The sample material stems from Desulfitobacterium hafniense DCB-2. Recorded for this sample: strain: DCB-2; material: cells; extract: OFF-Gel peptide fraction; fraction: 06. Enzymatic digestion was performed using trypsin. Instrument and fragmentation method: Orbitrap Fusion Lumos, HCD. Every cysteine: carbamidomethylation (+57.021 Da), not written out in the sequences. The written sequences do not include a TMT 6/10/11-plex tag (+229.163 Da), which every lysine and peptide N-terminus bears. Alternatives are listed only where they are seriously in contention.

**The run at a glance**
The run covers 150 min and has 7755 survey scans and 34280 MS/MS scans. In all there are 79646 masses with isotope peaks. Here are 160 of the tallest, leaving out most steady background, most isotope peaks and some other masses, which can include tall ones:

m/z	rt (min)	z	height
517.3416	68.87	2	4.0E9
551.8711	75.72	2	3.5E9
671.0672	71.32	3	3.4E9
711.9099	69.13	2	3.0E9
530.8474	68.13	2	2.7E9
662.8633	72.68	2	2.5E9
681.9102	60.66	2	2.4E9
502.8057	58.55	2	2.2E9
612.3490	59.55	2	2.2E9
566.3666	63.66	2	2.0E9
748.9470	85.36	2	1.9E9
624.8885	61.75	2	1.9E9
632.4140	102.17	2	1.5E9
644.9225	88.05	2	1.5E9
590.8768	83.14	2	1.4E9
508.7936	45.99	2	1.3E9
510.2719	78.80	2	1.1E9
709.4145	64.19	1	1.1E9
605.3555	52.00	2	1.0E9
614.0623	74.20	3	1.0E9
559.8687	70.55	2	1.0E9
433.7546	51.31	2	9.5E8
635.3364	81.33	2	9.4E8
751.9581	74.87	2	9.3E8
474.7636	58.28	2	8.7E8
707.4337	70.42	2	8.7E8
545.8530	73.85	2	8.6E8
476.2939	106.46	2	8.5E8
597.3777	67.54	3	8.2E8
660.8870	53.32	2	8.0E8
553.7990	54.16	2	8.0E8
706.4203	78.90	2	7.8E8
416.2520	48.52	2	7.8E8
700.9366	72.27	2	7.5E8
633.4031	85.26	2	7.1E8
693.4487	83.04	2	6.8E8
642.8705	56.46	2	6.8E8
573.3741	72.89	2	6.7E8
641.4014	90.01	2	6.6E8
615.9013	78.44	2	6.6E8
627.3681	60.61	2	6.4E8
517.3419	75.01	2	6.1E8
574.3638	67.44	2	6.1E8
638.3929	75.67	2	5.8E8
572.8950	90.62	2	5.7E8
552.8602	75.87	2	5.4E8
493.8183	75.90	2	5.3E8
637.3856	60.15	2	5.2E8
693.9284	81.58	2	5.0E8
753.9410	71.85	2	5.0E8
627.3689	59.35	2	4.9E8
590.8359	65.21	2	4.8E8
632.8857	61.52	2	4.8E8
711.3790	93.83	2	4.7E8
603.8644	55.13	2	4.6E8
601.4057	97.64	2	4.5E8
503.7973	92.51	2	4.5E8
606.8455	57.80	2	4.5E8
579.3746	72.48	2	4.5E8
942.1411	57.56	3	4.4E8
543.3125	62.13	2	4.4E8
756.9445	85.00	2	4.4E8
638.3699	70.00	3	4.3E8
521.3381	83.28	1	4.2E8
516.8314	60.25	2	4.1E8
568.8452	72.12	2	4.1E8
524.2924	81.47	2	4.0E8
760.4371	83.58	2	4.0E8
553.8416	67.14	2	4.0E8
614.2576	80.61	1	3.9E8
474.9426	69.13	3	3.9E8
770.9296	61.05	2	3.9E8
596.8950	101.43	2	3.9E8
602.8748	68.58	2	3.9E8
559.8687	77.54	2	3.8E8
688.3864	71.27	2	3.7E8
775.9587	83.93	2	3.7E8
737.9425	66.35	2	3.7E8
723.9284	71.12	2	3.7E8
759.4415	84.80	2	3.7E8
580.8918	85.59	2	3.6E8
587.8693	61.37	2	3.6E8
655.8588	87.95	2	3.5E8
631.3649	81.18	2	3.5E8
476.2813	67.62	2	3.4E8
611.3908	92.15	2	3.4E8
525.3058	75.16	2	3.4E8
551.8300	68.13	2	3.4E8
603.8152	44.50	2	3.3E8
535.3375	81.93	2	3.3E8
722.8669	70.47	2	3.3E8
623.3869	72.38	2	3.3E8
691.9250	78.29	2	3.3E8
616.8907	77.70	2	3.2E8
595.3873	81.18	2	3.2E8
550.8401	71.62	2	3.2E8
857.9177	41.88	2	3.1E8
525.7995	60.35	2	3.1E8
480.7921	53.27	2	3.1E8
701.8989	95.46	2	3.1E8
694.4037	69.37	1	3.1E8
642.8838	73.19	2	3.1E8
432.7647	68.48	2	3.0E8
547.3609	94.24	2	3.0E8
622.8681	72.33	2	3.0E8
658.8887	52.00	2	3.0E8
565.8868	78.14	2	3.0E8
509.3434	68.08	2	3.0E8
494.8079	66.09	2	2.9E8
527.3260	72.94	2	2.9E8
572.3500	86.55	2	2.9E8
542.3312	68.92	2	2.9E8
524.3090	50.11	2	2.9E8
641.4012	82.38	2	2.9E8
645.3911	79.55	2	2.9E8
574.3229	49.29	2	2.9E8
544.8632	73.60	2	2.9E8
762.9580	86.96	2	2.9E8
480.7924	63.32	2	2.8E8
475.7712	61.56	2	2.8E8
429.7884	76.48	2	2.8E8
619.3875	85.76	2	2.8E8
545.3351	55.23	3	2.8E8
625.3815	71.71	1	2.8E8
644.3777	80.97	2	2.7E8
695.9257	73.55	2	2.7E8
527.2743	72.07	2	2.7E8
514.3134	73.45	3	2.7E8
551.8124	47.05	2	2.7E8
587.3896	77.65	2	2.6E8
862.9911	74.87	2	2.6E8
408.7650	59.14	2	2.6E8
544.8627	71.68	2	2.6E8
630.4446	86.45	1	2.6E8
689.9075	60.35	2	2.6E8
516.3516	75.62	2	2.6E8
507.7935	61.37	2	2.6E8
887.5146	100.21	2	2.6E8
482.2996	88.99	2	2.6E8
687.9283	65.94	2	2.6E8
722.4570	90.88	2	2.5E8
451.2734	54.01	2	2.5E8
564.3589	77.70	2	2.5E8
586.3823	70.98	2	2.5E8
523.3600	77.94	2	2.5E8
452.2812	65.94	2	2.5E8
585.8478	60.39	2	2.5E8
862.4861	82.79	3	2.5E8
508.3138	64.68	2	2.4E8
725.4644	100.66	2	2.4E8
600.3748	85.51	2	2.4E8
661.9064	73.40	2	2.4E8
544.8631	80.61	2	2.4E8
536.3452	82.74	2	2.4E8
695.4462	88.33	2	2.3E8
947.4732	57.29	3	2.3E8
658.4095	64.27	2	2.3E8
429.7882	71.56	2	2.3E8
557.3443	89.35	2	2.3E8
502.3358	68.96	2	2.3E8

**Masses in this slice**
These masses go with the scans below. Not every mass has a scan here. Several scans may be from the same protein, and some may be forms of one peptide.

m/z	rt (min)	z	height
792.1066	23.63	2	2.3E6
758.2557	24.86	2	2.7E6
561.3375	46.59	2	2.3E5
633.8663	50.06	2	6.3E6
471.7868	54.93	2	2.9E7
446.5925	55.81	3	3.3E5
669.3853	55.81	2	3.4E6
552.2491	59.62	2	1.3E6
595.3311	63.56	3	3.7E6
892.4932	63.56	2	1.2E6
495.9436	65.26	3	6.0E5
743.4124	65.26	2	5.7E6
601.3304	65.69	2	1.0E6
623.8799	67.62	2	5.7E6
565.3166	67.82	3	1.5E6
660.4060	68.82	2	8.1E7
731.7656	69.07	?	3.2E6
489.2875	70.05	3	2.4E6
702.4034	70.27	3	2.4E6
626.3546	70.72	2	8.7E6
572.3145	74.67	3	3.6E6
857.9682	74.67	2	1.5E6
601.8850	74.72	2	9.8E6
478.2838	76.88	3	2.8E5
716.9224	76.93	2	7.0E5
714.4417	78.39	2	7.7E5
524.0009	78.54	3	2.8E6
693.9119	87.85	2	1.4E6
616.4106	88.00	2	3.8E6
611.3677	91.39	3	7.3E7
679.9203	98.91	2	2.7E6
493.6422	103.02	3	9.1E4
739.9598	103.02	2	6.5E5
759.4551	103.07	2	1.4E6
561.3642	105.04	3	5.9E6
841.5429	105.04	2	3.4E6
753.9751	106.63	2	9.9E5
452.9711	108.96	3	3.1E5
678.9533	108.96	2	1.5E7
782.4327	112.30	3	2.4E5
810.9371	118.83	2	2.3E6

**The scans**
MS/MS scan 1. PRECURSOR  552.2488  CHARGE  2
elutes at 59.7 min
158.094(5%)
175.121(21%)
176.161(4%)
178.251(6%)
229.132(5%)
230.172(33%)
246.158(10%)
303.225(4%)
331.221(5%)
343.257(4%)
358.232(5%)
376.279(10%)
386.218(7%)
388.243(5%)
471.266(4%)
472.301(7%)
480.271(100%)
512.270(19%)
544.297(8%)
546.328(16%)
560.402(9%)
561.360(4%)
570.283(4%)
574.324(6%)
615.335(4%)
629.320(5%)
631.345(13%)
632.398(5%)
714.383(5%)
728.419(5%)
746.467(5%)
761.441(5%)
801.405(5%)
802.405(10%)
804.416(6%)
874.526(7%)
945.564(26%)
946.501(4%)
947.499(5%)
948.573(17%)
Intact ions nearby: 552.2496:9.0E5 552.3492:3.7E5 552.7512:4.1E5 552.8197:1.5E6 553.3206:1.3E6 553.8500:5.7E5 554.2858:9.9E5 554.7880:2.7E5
Matched peaks: none made
Proposed sequence: none found

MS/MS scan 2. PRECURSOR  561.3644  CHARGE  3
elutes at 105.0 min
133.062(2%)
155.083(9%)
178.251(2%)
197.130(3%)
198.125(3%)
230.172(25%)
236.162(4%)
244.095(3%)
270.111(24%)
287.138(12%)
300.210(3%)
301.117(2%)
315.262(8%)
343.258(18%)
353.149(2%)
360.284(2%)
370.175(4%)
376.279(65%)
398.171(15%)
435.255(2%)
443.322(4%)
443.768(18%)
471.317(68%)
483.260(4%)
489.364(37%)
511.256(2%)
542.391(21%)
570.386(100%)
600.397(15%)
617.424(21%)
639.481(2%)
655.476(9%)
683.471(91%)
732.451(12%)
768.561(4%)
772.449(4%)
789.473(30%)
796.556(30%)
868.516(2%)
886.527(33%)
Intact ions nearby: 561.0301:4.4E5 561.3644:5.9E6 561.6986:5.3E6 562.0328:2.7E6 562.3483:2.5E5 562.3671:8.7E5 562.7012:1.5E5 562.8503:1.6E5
Matched peaks:
155.08	internal-PG
230.17	intact tag
244.10	internal-DQ
270.11	internal-PGD
301.12	internal-GDQ
315.26	a1
343.26	b1
376.28	y1
398.17	internal-PGDQ
435.26	y6-NH3++
443.32	a2
443.77	y6++
471.32	b2
489.36	y2
511.26	internal-PGDQL
542.39	a3
570.39	b3
600.40	y3-NH3
617.42	y3
655.48	a4
683.47	b4
732.45	y4
768.56	a5
772.45	y5-NH3
789.47	y5
796.56	b5
868.52	y6-H2O
886.53	y6
Proposed sequence: IQVLLPGDQLK
ID confidence: near certain, 99%

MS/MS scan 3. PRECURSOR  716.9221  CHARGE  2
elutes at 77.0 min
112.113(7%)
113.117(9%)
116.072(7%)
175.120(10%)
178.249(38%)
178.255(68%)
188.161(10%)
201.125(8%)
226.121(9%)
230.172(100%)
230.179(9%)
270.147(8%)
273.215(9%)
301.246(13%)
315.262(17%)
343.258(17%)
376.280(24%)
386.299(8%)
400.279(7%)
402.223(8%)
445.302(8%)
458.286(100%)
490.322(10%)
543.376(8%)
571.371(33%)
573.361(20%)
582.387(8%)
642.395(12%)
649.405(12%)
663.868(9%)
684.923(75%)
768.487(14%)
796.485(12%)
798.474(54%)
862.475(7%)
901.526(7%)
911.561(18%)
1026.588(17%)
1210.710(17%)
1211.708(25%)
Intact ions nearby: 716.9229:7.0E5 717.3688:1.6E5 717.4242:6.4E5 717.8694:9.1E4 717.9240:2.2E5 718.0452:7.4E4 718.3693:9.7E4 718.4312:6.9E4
Matched peaks:
230.17	intact tag
315.26	a1
343.26	b1
376.28	y1
458.29	b2
490.32	y2
543.38	a3
571.37	b3
573.36	y3-CH4SO
684.92	prec-CH4SO++
768.49	a5
796.49	b5
798.47	y5-CH4SO
862.48	y5
911.56	y6-CH4SO
1026.59	y7-CH4SO
Proposed sequence: IDLPQM(+15.99)NK
ID confidence: very likely, 85%

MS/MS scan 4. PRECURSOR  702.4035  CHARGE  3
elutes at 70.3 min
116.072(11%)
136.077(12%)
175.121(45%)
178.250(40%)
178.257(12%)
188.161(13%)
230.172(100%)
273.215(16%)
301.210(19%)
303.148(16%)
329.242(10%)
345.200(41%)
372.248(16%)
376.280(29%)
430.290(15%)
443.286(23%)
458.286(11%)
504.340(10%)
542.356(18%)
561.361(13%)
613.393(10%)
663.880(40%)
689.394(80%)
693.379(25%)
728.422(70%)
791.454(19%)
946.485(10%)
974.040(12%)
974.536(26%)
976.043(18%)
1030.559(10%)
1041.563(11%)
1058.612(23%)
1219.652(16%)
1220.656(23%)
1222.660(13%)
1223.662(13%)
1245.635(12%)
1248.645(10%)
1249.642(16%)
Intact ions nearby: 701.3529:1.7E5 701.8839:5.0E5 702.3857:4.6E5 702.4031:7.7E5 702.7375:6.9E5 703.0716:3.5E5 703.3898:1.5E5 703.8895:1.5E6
Matched peaks:
136.08	imm(Y)
230.17	intact tag
273.22	a1
301.21	b1
372.25	b2
376.28	y1
443.29	b3
504.34	y2
542.36	b4
613.39	b5
689.39	y10++
728.42	b6
791.45	y5
1030.56	b8-NH3
1058.61	y8
Proposed sequence: AAAVADYRPAVSAEQK
ID confidence: near certain, 99%

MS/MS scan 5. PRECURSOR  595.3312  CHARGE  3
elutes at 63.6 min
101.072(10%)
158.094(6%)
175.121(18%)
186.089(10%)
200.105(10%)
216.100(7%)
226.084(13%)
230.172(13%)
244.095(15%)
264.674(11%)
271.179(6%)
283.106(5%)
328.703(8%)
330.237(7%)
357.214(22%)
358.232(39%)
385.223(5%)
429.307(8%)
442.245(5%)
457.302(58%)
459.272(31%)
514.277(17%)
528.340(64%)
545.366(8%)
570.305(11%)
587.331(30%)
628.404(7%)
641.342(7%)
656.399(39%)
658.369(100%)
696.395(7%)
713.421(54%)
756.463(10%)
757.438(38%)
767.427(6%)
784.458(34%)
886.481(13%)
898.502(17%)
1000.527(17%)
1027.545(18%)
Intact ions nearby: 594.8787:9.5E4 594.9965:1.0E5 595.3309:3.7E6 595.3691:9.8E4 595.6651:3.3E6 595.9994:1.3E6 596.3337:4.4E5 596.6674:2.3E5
Matched peaks:
101.07	imm(Q)
158.09	y1-NH3
175.12	y1
186.09	internal-QG
200.11	internal-AQ
216.10	internal-NE-CO
226.08	internal-NE-H2O
230.17	intact tag
244.10	internal-NE
271.18	y2-NH3
330.24	a1
358.23	b1
385.22	y3-NH3
429.31	a2
442.25	y4-NH3
457.30	b2
459.27	y4
528.34	b3
570.31	y5-NH3
587.33	y5
628.40	a4
641.34	y6-NH3
656.40	b4
658.37	y6
696.40	b5-NH3
713.42	b5
756.46	a6
757.44	y7
767.43	b6-NH3
784.46	b6
886.48	y8
898.50	b7
1000.53	y9
1027.55	b8
Proposed sequence: QVAQGANEVAQGNLR
ID confidence: near certain, 99%

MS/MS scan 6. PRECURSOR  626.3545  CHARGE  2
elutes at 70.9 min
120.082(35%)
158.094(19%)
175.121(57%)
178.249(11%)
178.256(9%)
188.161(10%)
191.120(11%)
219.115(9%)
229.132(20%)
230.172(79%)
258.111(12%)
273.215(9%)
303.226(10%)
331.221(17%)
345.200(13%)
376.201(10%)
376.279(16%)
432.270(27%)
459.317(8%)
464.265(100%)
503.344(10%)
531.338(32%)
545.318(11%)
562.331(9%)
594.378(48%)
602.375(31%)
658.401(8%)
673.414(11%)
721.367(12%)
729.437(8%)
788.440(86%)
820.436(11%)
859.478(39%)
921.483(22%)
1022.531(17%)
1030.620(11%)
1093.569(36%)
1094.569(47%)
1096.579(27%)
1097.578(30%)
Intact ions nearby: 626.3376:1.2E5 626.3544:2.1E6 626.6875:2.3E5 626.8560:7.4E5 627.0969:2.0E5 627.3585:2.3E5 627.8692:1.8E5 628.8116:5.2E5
Matched peaks:
120.08	imm(F)
158.09	y1-NH3
175.12	y1
191.12	internal-AF-CO
219.12	internal-AF
229.13	y2-NH3
230.17	intact tag
258.11	internal-AAD
303.23	a1
331.22	b1
376.20	y3-NH3
432.27	b2
464.27	y4
503.34	a3
531.34	b3
602.38	b4
673.41	b5
721.37	y7
788.44	b6
820.44	y8
859.48	b7
921.48	y9
Proposed sequence: TTVAADAFAR
ID confidence: near certain, 99%

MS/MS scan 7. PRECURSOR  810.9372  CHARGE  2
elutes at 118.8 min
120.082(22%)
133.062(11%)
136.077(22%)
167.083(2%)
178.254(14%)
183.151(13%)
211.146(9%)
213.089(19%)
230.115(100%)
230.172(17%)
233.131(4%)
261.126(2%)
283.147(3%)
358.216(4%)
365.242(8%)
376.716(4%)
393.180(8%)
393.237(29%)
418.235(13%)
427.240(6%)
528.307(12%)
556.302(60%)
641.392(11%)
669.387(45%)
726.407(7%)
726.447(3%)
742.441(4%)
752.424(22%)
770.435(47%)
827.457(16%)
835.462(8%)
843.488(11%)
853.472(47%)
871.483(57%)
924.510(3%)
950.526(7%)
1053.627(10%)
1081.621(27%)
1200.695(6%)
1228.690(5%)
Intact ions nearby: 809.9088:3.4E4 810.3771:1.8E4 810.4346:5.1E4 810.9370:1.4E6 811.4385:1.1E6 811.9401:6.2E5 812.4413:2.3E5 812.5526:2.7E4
Matched peaks:
120.08	imm(F)
133.06	y1
136.08	imm(Y)
183.15	internal-PI-CO
211.15	internal-PI
213.09	y2-NH3
230.12	y2
230.17	intact tag
233.13	internal-YP-CO
261.13	internal-YP
358.22	internal-PIF
365.24	a1
393.18	y3
393.24	b1
528.31	a2
556.30	b2
641.39	a3
669.39	b3
742.44	a4
752.42	b4-H2O
770.44	b4
843.49	a5
853.47	b5-H2O
871.48	b5
950.53	b6-H2O
1053.63	a7
1081.62	b7
1200.70	a8
1228.69	b8
Proposed sequence: YYITTPIFYPN
ID confidence: near certain, 99%

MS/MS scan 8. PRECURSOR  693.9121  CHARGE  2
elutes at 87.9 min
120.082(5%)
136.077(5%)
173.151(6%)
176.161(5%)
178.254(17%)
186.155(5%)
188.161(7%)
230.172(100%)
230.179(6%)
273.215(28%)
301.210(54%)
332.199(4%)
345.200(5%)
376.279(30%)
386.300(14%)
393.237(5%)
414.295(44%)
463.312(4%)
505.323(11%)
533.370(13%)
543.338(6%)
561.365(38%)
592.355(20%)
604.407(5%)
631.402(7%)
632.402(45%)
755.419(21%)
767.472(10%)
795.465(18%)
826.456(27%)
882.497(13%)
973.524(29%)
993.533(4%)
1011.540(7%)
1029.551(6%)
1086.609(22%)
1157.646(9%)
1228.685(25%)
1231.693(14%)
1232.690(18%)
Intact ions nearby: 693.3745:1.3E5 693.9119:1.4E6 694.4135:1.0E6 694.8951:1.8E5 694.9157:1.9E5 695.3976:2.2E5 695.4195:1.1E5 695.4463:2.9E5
Matched peaks:
120.08	imm(F)
136.08	imm(Y)
230.17	intact tag
273.22	a1
301.21	b1
332.20	internal-LFA
376.28	y1
386.30	a2
414.30	b2
505.32	y2
533.37	a3
561.37	b3
592.36	y3
604.41	a4
632.40	b4
755.42	y4
767.47	a5
795.47	b5
826.46	y5
882.50	b6
973.52	y6
993.53	b7-H2O
1011.54	b7
1086.61	y7
Proposed sequence: ALFAYSEK
ID confidence: near certain, 99%

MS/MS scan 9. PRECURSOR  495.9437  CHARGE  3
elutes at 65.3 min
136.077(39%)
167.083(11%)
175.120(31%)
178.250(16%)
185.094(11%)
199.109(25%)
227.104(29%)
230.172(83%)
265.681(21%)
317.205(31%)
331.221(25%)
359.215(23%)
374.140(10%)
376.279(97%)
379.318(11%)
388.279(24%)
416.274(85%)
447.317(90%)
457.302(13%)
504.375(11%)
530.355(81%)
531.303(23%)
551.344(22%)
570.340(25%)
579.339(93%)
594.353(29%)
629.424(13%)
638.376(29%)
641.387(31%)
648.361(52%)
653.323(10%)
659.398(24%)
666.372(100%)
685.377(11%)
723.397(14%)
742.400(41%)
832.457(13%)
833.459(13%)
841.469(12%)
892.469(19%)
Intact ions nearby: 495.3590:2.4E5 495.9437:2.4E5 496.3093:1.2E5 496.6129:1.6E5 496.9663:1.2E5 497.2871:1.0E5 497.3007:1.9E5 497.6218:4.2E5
Matched peaks:
136.08	imm(Y)
167.08	internal-SP-H2O
185.09	internal-SP
199.11	internal-PE-CO
227.10	internal-PE
230.17	intact tag
317.21	b1
374.14	internal-PEM(+15.99)
376.28	y1
388.28	a2
416.27	b2
447.32	y2
530.36	y3-CH4SO
551.34	a3
579.34	b3
594.35	y3
638.38	a4
648.36	b4-H2O
659.40	y4-CH4SO
666.37	b4
723.40	y4
892.47	b6
Proposed sequence: SVYSPEM(+15.99)AK
ID confidence: near certain, 99%

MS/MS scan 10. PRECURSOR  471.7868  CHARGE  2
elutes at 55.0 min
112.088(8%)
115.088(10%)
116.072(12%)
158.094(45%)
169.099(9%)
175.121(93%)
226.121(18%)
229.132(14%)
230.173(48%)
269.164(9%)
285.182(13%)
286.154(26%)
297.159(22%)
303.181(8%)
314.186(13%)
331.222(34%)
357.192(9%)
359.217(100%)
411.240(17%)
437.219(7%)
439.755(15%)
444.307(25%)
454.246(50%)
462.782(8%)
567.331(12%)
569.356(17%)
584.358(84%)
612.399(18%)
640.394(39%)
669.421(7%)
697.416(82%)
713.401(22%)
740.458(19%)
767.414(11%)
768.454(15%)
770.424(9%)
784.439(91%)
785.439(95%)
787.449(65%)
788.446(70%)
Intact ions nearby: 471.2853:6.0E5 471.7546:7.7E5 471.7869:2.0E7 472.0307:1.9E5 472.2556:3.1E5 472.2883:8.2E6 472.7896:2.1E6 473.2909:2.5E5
Matched peaks:
112.09	imm(R-NH3)
158.09	y1-NH3
169.10	internal-PA
175.12	y1
226.12	internal-PAG
229.13	y2-NH3
230.17	intact tag
286.15	y3-NH3
297.16	internal-PAGA
303.18	y3
331.22	a1
357.19	y4-NH3
359.22	b1
444.31	a2
454.25	y5-NH3
462.78	prec-H2O++
567.33	y6-NH3
569.36	b3
584.36	y6
612.40	a4
640.39	b4
669.42	a5
697.42	b5
740.46	a6
768.45	b6
Proposed sequence: ELPAGAR
ID confidence: toss-up, 40%

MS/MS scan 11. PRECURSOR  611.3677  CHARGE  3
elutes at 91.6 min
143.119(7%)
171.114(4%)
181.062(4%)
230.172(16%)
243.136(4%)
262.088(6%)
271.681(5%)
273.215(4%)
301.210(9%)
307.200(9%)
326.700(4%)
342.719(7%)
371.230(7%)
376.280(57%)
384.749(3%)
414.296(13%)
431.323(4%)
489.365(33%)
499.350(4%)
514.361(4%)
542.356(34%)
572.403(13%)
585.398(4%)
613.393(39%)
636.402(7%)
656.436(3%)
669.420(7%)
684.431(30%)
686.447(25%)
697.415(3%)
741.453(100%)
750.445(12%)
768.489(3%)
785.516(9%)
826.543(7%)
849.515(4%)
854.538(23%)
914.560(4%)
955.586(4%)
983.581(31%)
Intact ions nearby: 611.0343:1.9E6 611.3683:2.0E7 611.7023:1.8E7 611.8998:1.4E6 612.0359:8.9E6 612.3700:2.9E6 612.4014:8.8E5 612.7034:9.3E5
Matched peaks:
143.12	internal-GL-CO
171.11	internal-GL
230.17	intact tag
243.14	internal-LE
262.09	internal-NM(+15.99)
273.22	a1
301.21	b1
376.28	y1
414.30	b2
489.37	y2
514.36	a3
542.36	b3
572.40	y3-CH4SO
585.40	a4
613.39	b4
636.40	y3
656.44	a5
684.43	b5
686.45	y4-CH4SO
741.45	b6
750.45	y4
785.52	y5-CH4SO
826.54	a7
849.52	y5
854.54	b7
914.56	y6-CH4SO
955.59	a8
983.58	b8
Proposed sequence: ALQAAGLEVNM(+15.99)IK
ID confidence: near certain, 99%

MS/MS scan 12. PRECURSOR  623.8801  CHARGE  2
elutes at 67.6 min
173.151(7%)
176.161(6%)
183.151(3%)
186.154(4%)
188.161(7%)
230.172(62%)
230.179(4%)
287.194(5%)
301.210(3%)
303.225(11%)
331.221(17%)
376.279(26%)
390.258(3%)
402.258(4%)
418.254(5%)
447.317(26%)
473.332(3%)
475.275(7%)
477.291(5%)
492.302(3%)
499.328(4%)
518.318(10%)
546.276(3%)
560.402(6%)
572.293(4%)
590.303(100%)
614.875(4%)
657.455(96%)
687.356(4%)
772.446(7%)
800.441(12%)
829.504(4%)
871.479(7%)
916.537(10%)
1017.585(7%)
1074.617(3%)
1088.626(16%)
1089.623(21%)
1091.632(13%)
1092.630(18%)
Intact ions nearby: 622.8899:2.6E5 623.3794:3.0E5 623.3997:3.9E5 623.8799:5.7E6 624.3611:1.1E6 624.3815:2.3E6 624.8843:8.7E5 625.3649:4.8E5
Matched peaks:
230.17	intact tag
303.23	a1
331.22	b1
376.28	y1
390.26	a2
418.25	b2
447.32	y2
475.28	b3
560.40	y3
572.29	b4-H2O
590.30	b4
614.88	prec-H2O++
657.46	y4
687.36	b5
772.45	a6
800.44	b6
829.50	y6
871.48	b7
916.54	y7
Proposed sequence: TSGDPLAK
ID confidence: near certain, 99%

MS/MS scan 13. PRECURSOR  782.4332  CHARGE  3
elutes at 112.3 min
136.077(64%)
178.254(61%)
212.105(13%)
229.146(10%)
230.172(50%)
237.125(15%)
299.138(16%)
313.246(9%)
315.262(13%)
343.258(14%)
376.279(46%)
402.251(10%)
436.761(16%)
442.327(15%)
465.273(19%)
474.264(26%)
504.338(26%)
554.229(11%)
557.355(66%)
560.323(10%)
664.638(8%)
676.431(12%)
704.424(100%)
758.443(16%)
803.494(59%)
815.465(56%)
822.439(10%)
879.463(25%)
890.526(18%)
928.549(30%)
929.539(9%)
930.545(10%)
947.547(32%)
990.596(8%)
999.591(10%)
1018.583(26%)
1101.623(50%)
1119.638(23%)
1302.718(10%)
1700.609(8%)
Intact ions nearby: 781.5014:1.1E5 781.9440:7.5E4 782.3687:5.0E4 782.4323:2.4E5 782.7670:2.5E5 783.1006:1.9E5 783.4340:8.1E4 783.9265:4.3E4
Matched peaks:
136.08	imm(Y)
230.17	intact tag
315.26	a1
343.26	b1
376.28	y1
442.33	b2
504.34	y2
557.36	b3
676.43	a4
704.42	b4
758.44	y5-CH4SO
803.49	b5
815.47	y6-CH4SO
822.44	y5
879.46	y6
890.53	b6
928.55	y7-CH4SO
929.54	b7-H2O
930.55	b7-H2O 13C
947.55	b7
990.60	a8
999.59	y8-CH4SO
1018.58	b8
1101.62	b9-H2O
1119.64	b9
Proposed sequence: IVDFVSGATYALGGNM(+15.99)QK
ID confidence: near certain, 99%

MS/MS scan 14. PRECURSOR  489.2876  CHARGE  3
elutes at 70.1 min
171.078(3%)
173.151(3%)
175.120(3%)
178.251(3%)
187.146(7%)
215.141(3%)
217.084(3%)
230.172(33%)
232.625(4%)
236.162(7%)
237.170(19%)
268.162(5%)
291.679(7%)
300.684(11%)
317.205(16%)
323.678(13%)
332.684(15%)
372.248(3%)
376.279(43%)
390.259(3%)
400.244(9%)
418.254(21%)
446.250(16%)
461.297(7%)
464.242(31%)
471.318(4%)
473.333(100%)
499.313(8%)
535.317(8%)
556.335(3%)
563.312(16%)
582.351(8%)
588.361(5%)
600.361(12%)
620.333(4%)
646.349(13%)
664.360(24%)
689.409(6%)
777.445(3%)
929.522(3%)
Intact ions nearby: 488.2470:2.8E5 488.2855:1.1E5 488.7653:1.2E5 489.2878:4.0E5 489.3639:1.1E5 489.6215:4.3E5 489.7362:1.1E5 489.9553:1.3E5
Matched peaks:
187.15	internal-TI-CO
215.14	internal-TI
217.08	internal-TD
230.17	intact tag
237.17	y2++
317.21	b1
376.28	y1
400.24	b2-CH4SO
464.24	b2
473.33	y2
499.31	b3-CH4SO
535.32	a3
563.31	b3
588.36	y3
600.36	b4-CH4SO
646.35	b4-H2O
664.36	b4
689.41	y4
777.45	b5
929.52	b7-CH4SO
Proposed sequence: SM(+15.99)VTITDPK
ID confidence: near certain, 99%

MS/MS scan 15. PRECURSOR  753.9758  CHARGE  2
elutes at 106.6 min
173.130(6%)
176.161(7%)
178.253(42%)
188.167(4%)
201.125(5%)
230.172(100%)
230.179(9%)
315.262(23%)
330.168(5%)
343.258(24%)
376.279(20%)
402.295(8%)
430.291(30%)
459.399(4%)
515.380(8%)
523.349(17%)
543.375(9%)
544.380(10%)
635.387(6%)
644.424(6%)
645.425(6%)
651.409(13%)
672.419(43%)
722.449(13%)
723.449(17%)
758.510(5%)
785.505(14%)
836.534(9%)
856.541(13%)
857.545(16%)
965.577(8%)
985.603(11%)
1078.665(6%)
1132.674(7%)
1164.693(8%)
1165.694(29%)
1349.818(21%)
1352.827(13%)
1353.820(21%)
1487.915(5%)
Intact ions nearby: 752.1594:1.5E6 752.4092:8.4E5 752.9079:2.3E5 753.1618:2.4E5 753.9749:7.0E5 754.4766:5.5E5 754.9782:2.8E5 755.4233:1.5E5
Matched peaks:
230.17	intact tag
315.26	a1
330.17	internal-SLE
343.26	b1
376.28	y1
402.30	a2
430.29	b2
515.38	a3
523.35	y2
543.38	b3
644.42	a4
651.41	y3
672.42	b4
722.45	y4
785.51	b5
856.54	b6
1164.69	y8
Proposed sequence: LSLEIAQFK
ID confidence: near certain, 99%

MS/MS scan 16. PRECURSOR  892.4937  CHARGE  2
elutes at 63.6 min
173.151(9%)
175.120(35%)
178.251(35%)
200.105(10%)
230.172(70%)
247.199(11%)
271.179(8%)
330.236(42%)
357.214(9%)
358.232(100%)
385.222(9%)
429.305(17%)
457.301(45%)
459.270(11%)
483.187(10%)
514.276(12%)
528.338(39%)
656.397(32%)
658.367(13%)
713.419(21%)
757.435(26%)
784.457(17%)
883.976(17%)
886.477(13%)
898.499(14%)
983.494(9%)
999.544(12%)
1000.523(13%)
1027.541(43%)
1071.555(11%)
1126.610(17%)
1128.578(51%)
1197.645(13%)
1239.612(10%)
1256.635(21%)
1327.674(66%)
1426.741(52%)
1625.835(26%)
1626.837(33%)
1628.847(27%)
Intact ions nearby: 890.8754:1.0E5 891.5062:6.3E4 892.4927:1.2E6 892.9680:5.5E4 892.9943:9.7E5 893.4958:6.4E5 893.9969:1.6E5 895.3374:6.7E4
Same neutral mass as scan 5, in a different charge state and at about the same time. Recurring here: scan 5's b7, b8, y1, y4, y6, y7, y8 and y9.
Matched peaks:
175.12	y1
200.11	internal-AQ
230.17	intact tag
271.18	y2-NH3
330.24	a1
358.23	b1
385.22	y3-NH3
429.31	a2
457.30	b2
459.27	y4
528.34	b3
656.40	b4
658.37	y6
713.42	b5
757.44	y7
784.46	b6
883.98	prec-NH3++
886.48	y8
898.50	b7
983.49	y9-NH3
999.54	a8
1000.52	y9
1027.54	b8
1071.56	y10
1126.61	b9
1128.58	y11
1197.65	b10
1239.61	y12-NH3
1256.64	y12
1327.67	y13
1426.74	y14
Proposed sequence: QVAQGANEVAQGNLR
ID confidence: near certain, 99%

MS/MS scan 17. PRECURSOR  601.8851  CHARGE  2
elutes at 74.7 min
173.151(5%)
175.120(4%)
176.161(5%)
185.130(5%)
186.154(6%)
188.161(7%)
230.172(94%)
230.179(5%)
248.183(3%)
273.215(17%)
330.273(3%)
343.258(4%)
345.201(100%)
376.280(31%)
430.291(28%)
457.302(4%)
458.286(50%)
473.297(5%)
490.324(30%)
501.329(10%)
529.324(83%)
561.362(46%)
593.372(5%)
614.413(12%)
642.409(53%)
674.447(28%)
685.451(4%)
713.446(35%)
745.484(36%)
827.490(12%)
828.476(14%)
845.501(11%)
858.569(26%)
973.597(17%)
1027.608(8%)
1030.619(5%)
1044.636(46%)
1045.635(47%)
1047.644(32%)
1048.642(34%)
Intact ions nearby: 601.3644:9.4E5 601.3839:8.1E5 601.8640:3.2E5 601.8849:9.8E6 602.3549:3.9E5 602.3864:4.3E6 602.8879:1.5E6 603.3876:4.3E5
Matched peaks:
185.13	internal-IA
230.17	intact tag
345.20	b1
376.28	y1
430.29	a2
458.29	b2
473.30	y2-NH3
490.32	y2
501.33	a3
529.32	b3
561.36	y3
593.37	prec-NH3++
614.41	a4
642.41	b4
674.45	y4
685.45	a5
713.45	b5
745.48	y5
827.49	b6
858.57	y6
Proposed sequence: DIALANK
ID confidence: near certain, 99%

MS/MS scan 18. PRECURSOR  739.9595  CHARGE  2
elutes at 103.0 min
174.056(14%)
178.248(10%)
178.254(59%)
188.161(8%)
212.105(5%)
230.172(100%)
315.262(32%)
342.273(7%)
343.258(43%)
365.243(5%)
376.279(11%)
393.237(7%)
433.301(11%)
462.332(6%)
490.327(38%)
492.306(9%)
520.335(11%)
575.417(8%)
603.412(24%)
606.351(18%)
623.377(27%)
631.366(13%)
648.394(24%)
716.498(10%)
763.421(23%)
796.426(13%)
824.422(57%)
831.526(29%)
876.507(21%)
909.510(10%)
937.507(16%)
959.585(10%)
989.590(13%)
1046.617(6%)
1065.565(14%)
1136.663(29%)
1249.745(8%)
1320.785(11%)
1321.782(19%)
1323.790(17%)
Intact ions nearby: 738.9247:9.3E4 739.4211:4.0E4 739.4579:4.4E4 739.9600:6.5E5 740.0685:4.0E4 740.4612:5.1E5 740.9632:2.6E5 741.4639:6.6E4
Matched peaks:
230.17	intact tag
315.26	a1
343.26	b1
376.28	y1
433.30	y2
462.33	a2
490.33	b2
520.34	y3
575.42	a3
603.41	b3
631.37	y4-NH3
648.39	y4
716.50	b4
763.42	y5
831.53	b5
876.51	y6
959.59	b6
989.59	y7
1046.62	b7
1136.66	y8
Proposed sequence: IFLLDQSGK
ID confidence: near certain, 99%

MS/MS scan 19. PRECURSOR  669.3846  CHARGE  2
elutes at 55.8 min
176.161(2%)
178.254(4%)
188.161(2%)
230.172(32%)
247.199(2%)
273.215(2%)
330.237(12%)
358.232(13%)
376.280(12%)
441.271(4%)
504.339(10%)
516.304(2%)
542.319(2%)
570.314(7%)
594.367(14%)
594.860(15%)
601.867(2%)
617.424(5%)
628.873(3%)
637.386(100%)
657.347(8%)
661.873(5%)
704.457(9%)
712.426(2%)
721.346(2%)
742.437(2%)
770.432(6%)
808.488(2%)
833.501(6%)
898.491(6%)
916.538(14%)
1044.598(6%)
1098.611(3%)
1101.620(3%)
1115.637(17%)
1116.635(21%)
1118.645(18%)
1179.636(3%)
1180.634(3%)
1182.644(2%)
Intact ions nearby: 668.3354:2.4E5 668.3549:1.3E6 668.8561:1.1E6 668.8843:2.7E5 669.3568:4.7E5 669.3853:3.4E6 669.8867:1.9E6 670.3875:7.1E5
Matched peaks:
230.17	intact tag
330.24	a1
358.23	b1
376.28	y1
441.27	b2-CH4SO
504.34	y2
570.31	b3-CH4SO
617.42	y3
637.39	prec-CH4SO++
657.35	b4-CH4SO
704.46	y4
721.35	b4
770.43	b5-CH4SO
833.50	y5
898.49	b6-CH4SO
916.54	y6-CH4SO
Proposed sequence: QM(+15.99)ESIQK
ID confidence: near certain, 99%

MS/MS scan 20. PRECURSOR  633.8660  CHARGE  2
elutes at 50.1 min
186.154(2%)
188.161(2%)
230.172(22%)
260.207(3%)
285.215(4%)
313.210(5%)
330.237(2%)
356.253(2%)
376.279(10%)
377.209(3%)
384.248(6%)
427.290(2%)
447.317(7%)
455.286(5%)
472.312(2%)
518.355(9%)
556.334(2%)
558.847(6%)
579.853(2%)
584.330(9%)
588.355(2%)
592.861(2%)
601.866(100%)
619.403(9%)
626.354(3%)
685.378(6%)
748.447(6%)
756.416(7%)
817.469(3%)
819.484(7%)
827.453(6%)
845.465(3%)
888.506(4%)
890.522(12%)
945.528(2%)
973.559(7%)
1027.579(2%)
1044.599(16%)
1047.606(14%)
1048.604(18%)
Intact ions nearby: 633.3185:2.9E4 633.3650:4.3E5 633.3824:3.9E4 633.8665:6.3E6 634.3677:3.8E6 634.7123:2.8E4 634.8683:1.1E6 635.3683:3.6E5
Matched peaks:
230.17	intact tag
376.28	y1
377.21	b1
384.25	b2-CH4SO
447.32	y2
455.29	b3-CH4SO
518.36	y3
584.33	b4-CH4SO
601.87	prec-CH4SO++
619.40	y4
685.38	b5-CH4SO
748.45	y5
756.42	b6-CH4SO
819.48	y6
827.45	b7-CH4SO
890.52	y7
Proposed sequence: M(+15.99)AAETAAK
ID confidence: near certain, 99%

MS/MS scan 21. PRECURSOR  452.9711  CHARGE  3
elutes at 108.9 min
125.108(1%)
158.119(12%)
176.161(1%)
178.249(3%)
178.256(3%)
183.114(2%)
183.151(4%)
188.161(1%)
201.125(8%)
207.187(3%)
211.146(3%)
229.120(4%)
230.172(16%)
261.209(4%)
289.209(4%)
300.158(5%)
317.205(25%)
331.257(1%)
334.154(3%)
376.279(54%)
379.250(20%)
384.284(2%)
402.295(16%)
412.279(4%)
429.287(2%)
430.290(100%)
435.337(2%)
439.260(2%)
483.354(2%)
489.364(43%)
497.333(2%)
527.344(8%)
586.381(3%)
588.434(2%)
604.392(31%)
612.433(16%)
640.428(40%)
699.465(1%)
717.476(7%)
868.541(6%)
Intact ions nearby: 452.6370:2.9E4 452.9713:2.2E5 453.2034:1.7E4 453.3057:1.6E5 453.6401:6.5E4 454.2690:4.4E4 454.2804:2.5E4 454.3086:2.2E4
Matched peaks:
183.15	internal-IP-CO
201.13	internal-LD-CO
211.15	internal-IP
229.12	internal-LD
230.17	intact tag
289.21	a1
317.21	b1
376.28	y1
402.30	a2
412.28	b2-H2O
430.29	b2
439.26	internal-PLLD
489.36	y2
527.34	b3
586.38	y3-H2O
604.39	y3
612.43	a4
640.43	b4
699.47	y4-H2O
717.48	y4
868.54	b6
Proposed sequence: SIPLLDLK
ID confidence: near certain, 99%

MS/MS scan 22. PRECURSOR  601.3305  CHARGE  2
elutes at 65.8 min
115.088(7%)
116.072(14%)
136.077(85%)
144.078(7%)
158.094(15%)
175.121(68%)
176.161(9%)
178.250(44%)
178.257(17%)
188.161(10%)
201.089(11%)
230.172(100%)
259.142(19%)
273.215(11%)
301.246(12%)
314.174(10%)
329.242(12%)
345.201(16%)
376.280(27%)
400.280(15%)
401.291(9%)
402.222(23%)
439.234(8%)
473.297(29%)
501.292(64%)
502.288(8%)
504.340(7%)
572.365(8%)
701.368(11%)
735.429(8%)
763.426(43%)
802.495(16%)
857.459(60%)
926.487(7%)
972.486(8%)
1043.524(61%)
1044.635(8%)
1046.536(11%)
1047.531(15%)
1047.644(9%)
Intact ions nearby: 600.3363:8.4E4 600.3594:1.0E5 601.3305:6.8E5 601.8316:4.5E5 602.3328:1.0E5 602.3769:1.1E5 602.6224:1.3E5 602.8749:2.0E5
Matched peaks:
136.08	imm(Y)
158.09	y1-NH3
175.12	y1
230.17	intact tag
259.14	y2-NH3
345.20	b1
402.22	b2
439.23	y3
473.30	a3
501.29	b3
701.37	y5
735.43	a5
763.43	b5
857.46	y7
926.49	b6
Proposed sequence: DGVVYYTR
ID confidence: near certain, 98%

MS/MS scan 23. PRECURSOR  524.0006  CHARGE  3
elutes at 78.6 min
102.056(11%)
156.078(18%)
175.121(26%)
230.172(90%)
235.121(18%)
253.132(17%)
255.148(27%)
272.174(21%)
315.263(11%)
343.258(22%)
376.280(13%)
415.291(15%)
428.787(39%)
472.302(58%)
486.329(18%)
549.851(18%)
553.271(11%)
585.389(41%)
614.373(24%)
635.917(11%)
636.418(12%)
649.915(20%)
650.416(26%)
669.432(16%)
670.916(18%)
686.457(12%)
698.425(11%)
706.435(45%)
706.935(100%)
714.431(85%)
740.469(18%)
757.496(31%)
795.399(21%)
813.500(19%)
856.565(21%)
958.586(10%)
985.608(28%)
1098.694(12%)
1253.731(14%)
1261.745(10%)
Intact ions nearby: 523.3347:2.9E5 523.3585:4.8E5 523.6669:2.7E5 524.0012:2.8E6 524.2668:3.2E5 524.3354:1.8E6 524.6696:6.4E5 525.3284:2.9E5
Matched peaks:
102.06	imm(E)
175.12	y1
230.17	intact tag
255.15	y2-NH3
272.17	y2
315.26	a1
343.26	b1
415.29	internal-GK
428.79	y6++
472.30	b2
486.33	internal-AGK
549.85	y8++
585.39	b3
614.37	y9++
649.92	b8++
650.42	b8++ 13C
669.43	y4-NH3
686.46	y4
714.43	b4
740.47	y5-NH3
757.50	y5
813.50	b5
856.57	y6
985.61	y7
1098.69	y8
Proposed sequence: LEIEVAGKPR
ID confidence: near certain, 99%

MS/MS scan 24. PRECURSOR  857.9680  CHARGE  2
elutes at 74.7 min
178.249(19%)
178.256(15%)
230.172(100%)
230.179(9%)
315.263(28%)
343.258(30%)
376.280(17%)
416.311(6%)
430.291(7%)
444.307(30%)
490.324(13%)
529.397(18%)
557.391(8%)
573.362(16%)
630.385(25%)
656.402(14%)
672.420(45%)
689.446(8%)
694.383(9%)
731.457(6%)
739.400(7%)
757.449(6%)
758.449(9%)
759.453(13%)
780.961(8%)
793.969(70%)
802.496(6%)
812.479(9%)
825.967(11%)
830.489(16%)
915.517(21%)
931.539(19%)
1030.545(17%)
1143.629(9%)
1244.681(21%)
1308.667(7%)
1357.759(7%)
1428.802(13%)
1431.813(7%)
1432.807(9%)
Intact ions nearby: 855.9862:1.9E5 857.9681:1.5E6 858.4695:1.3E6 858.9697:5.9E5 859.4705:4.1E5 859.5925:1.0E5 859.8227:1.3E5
Matched peaks:
230.17	intact tag
315.26	a1
343.26	b1
376.28	y1
416.31	a2
444.31	b2
490.32	y2
529.40	a3
557.39	b3
573.36	y3-CH4SO
672.42	b4
731.46	a5
759.45	b5
802.50	a6
812.48	b6-H2O
825.97	prec-CH4SO++
830.49	b6
931.54	b7
Proposed sequence: ITIDSATM(+15.99)M(+15.99)NK
ID confidence: near certain, 99%

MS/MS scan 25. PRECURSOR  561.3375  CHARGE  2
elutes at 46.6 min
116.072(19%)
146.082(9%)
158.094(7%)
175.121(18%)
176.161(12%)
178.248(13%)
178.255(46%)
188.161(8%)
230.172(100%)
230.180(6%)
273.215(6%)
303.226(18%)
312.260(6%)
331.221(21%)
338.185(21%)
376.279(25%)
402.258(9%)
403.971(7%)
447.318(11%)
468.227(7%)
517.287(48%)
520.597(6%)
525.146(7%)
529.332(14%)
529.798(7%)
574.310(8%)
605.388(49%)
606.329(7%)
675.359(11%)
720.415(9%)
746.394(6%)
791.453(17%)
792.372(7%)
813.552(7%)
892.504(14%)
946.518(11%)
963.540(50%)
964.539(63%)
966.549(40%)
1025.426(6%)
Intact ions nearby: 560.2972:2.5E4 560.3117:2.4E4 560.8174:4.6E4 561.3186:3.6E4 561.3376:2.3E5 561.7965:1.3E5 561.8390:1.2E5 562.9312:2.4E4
Matched peaks: none made
Proposed sequence: no confident match

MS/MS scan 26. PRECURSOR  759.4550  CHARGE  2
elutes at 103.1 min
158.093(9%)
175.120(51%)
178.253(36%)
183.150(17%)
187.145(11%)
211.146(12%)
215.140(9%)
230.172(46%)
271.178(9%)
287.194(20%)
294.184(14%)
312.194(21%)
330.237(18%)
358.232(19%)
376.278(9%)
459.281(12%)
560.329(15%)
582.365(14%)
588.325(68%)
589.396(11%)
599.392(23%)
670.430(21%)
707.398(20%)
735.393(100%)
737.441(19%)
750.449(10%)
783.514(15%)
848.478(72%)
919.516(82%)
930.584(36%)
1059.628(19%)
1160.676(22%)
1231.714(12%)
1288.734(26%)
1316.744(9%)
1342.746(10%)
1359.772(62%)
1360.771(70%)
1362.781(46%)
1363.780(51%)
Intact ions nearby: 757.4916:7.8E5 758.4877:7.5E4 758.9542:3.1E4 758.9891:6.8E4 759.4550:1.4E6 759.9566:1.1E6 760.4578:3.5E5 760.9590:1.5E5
Matched peaks:
158.09	y1-NH3
175.12	y1
183.15	internal-PL-CO
187.15	internal-LT-CO
211.15	internal-PL
215.14	internal-LT
230.17	intact tag
271.18	y2-NH3
287.19	b1
294.18	internal-PLT-H2O
312.19	internal-PLT
330.24	a2
358.23	b2
459.28	b3
560.33	a4
582.37	y5-NH3
588.33	b4
599.39	y5
670.43	y6
707.40	a5
735.39	b5
750.45	prec-H2O++
783.51	y7
848.48	b6
919.52	b7
930.58	y8
1059.63	y9
1160.68	y10
1231.71	y11
Proposed sequence: GATEFIAPLTLR
ID confidence: near certain, 99%

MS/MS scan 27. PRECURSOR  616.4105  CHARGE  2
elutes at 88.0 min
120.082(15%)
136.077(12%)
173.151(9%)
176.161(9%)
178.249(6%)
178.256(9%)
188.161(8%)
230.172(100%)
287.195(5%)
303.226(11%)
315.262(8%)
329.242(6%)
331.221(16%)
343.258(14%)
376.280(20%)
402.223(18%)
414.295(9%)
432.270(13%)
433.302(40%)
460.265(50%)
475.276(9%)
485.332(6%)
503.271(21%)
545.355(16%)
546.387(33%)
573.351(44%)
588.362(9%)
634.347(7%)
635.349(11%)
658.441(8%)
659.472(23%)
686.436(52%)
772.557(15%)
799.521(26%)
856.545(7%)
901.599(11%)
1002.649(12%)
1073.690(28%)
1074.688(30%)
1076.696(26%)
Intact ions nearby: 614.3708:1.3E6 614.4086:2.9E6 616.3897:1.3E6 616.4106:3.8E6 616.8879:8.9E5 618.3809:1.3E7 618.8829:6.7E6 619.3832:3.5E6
Matched peaks:
230.17	intact tag
303.23	a1
331.22	b1
376.28	y1
432.27	a2
433.30	y2
460.27	b2
545.36	a3
546.39	y3
573.35	b3
658.44	a4
659.47	y4
686.44	b4
772.56	y5
799.52	b5
856.55	b6
901.60	y6
Proposed sequence: TELLIGK
ID confidence: near certain, 99%

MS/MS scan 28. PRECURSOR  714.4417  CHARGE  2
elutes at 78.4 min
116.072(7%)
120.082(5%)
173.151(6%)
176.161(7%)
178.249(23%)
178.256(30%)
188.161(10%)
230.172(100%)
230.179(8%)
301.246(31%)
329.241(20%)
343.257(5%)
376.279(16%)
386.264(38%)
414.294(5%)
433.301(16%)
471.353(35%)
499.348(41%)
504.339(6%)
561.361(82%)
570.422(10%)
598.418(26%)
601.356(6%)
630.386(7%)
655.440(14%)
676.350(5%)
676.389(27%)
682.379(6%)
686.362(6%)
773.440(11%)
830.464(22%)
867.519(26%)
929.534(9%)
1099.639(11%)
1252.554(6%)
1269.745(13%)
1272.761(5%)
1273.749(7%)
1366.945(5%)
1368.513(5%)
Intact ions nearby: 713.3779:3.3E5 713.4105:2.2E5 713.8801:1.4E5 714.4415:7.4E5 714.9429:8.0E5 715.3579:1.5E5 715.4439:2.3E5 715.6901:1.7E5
Matched peaks:
230.17	intact tag
301.25	a1
329.24	b1
376.28	y1
386.26	b2
433.30	y2
471.35	a3
499.35	b3
504.34	y3
561.36	y4
570.42	a4
598.42	b4
655.44	b5
676.39	y5
773.44	y6
830.46	y7
867.52	b7
929.53	y8
1099.64	y10
Proposed sequence: VGLVGPN(+0.98)GAGK
ID confidence: near certain, 99%

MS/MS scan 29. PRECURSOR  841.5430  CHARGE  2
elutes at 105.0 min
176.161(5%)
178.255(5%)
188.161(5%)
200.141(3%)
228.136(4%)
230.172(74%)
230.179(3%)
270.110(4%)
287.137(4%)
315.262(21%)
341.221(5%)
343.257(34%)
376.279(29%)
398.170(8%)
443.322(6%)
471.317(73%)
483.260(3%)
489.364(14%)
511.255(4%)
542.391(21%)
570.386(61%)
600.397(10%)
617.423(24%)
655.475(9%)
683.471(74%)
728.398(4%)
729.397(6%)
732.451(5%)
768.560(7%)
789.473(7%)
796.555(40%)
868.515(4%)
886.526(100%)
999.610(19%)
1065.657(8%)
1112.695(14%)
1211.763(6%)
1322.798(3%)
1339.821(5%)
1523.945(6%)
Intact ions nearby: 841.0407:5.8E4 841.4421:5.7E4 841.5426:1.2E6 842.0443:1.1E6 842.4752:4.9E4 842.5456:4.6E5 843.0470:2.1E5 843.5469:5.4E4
The same neutral mass as scan 2, in a different charge state and at about the same time. Shared peaks include that scan's b4, b5, y1, y2, y3, y4, y5 and y6.
Matched peaks:
200.14	internal-QV-CO
228.14	internal-QV
230.17	intact tag
270.11	internal-PGD
315.26	a1
341.22	internal-QVL
343.26	b1
376.28	y1
398.17	internal-PGDQ
443.32	a2
471.32	b2
489.36	y2
511.26	internal-PGDQL
542.39	a3
570.39	b3
600.40	y3-NH3
617.42	y3
655.48	a4
683.47	b4
732.45	y4
768.56	a5
789.47	y5
796.56	b5
868.52	y6-H2O
886.53	y6
999.61	y7
1065.66	b8
1112.70	y8
1211.76	y9
1322.80	y10-NH3
1339.82	y10
Proposed sequence: IQVLLPGDQLK
ID confidence: near certain, 99%

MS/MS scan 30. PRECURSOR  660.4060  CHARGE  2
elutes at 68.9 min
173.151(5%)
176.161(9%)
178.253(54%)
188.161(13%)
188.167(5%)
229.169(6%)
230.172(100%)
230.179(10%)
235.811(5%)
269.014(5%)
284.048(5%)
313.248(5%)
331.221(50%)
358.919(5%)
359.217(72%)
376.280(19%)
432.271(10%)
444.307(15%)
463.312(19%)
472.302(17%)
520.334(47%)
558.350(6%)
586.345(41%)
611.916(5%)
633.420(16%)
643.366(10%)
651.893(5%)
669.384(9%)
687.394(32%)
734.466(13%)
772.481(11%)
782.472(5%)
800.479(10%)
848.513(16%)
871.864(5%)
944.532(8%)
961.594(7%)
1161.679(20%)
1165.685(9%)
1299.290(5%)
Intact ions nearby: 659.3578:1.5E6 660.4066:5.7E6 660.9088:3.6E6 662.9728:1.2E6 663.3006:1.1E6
Matched peaks:
230.17	intact tag
331.22	a1
359.22	b1
376.28	y1
444.31	a2
463.31	y2
472.30	b2
520.33	y3
558.35	a3
586.35	b3
633.42	y4
651.89	prec-NH3++
669.38	b4-H2O
687.39	b4
734.47	y5
772.48	a5
782.47	b5-H2O
800.48	b5
848.51	y6
944.53	b7
961.59	y7
Proposed sequence: EINTIGSK
ID confidence: near certain, 99%

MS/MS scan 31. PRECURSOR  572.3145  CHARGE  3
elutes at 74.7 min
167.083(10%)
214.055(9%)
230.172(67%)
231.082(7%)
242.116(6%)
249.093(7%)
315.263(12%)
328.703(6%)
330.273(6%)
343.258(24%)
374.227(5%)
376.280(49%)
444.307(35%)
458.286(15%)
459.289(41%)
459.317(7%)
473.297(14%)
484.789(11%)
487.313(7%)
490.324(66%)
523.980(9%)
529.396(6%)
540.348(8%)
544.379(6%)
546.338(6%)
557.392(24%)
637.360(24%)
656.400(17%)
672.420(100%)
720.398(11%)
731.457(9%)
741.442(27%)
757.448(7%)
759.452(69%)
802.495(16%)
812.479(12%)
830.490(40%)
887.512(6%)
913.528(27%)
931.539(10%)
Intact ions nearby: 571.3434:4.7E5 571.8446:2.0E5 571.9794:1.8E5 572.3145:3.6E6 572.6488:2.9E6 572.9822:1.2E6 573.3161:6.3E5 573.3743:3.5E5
The same neutral mass as scan 24, in a different charge state and at about the same time. Shared peaks include that scan's b2, b3, b4, b5, b6, b7, y1 and y2.
Matched peaks:
230.17	intact tag
231.08	internal-TM(+15.99)-H2O
249.09	internal-TM(+15.99)
315.26	a1
343.26	b1
376.28	y1
444.31	b2
473.30	y2-NH3
490.32	y2
529.40	a3
557.39	b3
637.36	y3
672.42	b4
720.40	y4-CH4SO
731.46	a5
741.44	b5-H2O
759.45	b5
802.50	a6
812.48	b6-H2O
830.49	b6
913.53	b7-H2O
931.54	b7
Proposed sequence: ITIDSATM(+15.99)M(+15.99)NK
ID confidence: near certain, 99%

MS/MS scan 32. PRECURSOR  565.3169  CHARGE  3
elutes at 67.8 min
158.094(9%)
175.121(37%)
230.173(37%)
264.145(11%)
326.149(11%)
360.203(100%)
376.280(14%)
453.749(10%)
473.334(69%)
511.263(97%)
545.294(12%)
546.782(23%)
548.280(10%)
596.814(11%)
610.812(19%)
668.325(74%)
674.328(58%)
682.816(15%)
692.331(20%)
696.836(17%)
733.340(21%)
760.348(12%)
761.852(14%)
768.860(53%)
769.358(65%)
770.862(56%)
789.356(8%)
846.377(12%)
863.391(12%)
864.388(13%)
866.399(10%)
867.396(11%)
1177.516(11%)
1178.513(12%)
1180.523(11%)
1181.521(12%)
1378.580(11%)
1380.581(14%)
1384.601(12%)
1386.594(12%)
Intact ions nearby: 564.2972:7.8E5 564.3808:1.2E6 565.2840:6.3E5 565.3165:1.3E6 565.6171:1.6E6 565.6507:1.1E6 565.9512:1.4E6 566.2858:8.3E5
Matched peaks:
376.28	y1
473.33	y2
545.29	b3
692.33	b4
Proposed sequence: NNSM(+15.99)VTITDPK
ID confidence: long shot, 30%

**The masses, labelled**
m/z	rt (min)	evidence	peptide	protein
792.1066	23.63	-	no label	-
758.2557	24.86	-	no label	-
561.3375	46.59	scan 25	no label	-
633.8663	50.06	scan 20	M(+15.99)AAETAAK	rpsK
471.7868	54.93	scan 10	ELPAGAR (only a guess)	metG, if the peptide is right
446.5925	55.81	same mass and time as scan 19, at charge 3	QM(+15.99)ESIQK	Methyl-accepting chemotaxis sensory transducer with Cache sensor (B8FY43)
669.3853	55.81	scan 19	QM(+15.99)ESIQK	Methyl-accepting chemotaxis sensory transducer with Cache sensor (B8FY43)
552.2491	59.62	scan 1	no label	-
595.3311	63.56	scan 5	QVAQGANEVAQGNLR	Methyl-accepting chemotaxis sensory transducer with Cache sensor (B8FY43)
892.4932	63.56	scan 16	QVAQGANEVAQGNLR	Methyl-accepting chemotaxis sensory transducer with Cache sensor (B8FY43)
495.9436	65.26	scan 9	SVYSPEM(+15.99)AK	pyridoxal kinase (B8FW67)
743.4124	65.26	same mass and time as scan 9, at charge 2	SVYSPEM(+15.99)AK	pyridoxal kinase (B8FW67)
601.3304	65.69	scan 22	DGVVYYTR	Beta-lactamase domain protein (B8FXU8)
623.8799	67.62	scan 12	TSGDPLAK	UBA/THIF-type NAD/FAD binding protein (B8G2A6)
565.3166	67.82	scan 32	NNSM(+15.99)VTITDPK (only a guess)	rpsK, if the peptide is right
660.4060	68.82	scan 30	EINTIGSK	YicC family protein (B8FSC4)
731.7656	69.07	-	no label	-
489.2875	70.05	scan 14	SM(+15.99)VTITDPK	rpsK
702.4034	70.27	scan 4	AAAVADYRPAVSAEQK	coaBC
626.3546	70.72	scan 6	TTVAADAFAR	metG
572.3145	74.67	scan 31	ITIDSATM(+15.99)M(+15.99)NK	dxr
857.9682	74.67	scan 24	ITIDSATM(+15.99)M(+15.99)NK	dxr
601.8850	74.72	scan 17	DIALANK	dxr
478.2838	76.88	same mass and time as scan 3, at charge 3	IDLPQM(+15.99)NK	coaBC
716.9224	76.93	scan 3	IDLPQM(+15.99)NK	coaBC
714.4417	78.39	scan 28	VGLVGPN(+0.98)GAGK	ABC transporter related (B8FU84)
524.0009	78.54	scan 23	LEIEVAGKPR	metG
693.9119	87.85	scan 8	ALFAYSEK	Methyl-accepting chemotaxis sensory transducer with Cache sensor (B8G266)
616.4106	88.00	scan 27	TELLIGK	UBA/THIF-type NAD/FAD binding protein (B8G2A6)
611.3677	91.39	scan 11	ALQAAGLEVNM(+15.99)IK	rpsK
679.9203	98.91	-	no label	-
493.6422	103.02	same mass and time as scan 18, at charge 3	IFLLDQSGK	Methyl-accepting chemotaxis sensory transducer with Cache sensor (B8G266)
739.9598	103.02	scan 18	IFLLDQSGK	Methyl-accepting chemotaxis sensory transducer with Cache sensor (B8G266)
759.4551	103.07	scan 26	GATEFIAPLTLR	coaBC
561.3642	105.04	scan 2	IQVLLPGDQLK	mcsB
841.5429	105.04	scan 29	IQVLLPGDQLK	mcsB
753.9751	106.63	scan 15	LSLEIAQFK	Methyl-accepting chemotaxis sensory transducer with Cache sensor (B8G266)
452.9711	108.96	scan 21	SIPLLDLK	Glutamine--scyllo-inositol transaminase (B8FWJ6)
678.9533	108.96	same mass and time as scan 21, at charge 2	SIPLLDLK	Glutamine--scyllo-inositol transaminase (B8FWJ6)
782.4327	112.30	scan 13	IVDFVSGATYALGGNM(+15.99)QK	sepF
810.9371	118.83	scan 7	YYITTPIFYPN	metG

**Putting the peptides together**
- Scans 3, 4 and 26: 3 peptides of Coenzyme A biosynthesis bifunctional protein CoaBC (coaBC, B8FSC0). These scans cover residues 41-52, 273-288 and 374-381 of its 400 residues.
- Scans 5, 16 and 19: 2 peptides of Methyl-accepting chemotaxis sensory transducer with Cache sensor (Dhaf_0079, B8FY43). These scans cover residues 238-252 and 379-385 of its 588 residues.
- Scans 6, 7 and 23: 3 peptides of Methionine--tRNA ligase (metG, B8FY31). These scans cover residues 3-13, 23-32 and 573-582 of its 647 residues. Scan 10 may belong here too.
- Scans 8, 15 and 18: 3 peptides of Methyl-accepting chemotaxis sensory transducer with Cache sensor (Dhaf_1328, B8G266). These scans cover residues 200-208, 309-316 and 649-657 of its 658 residues.
- Scans 11, 14 and 20: 3 peptides of Small ribosomal subunit protein uS11 (rpsK, B8G1Z2). These scans cover residues 30-38, 65-72 and 99-111 of its 129 residues. Scan 32 may belong here too.
- Scans 12 and 27: 2 peptides of UBA/THIF-type NAD/FAD binding protein (Dhaf_1368, B8G2A6). These scans cover residues 8-14 and 164-171 of its 255 residues.
- Scans 17, 24 and 31: 2 peptides of 1-deoxy-D-xylulose 5-phosphate reductoisomerase (dxr, B8FR31). These scans cover residues 117-123 and 205-215 of its 381 residues.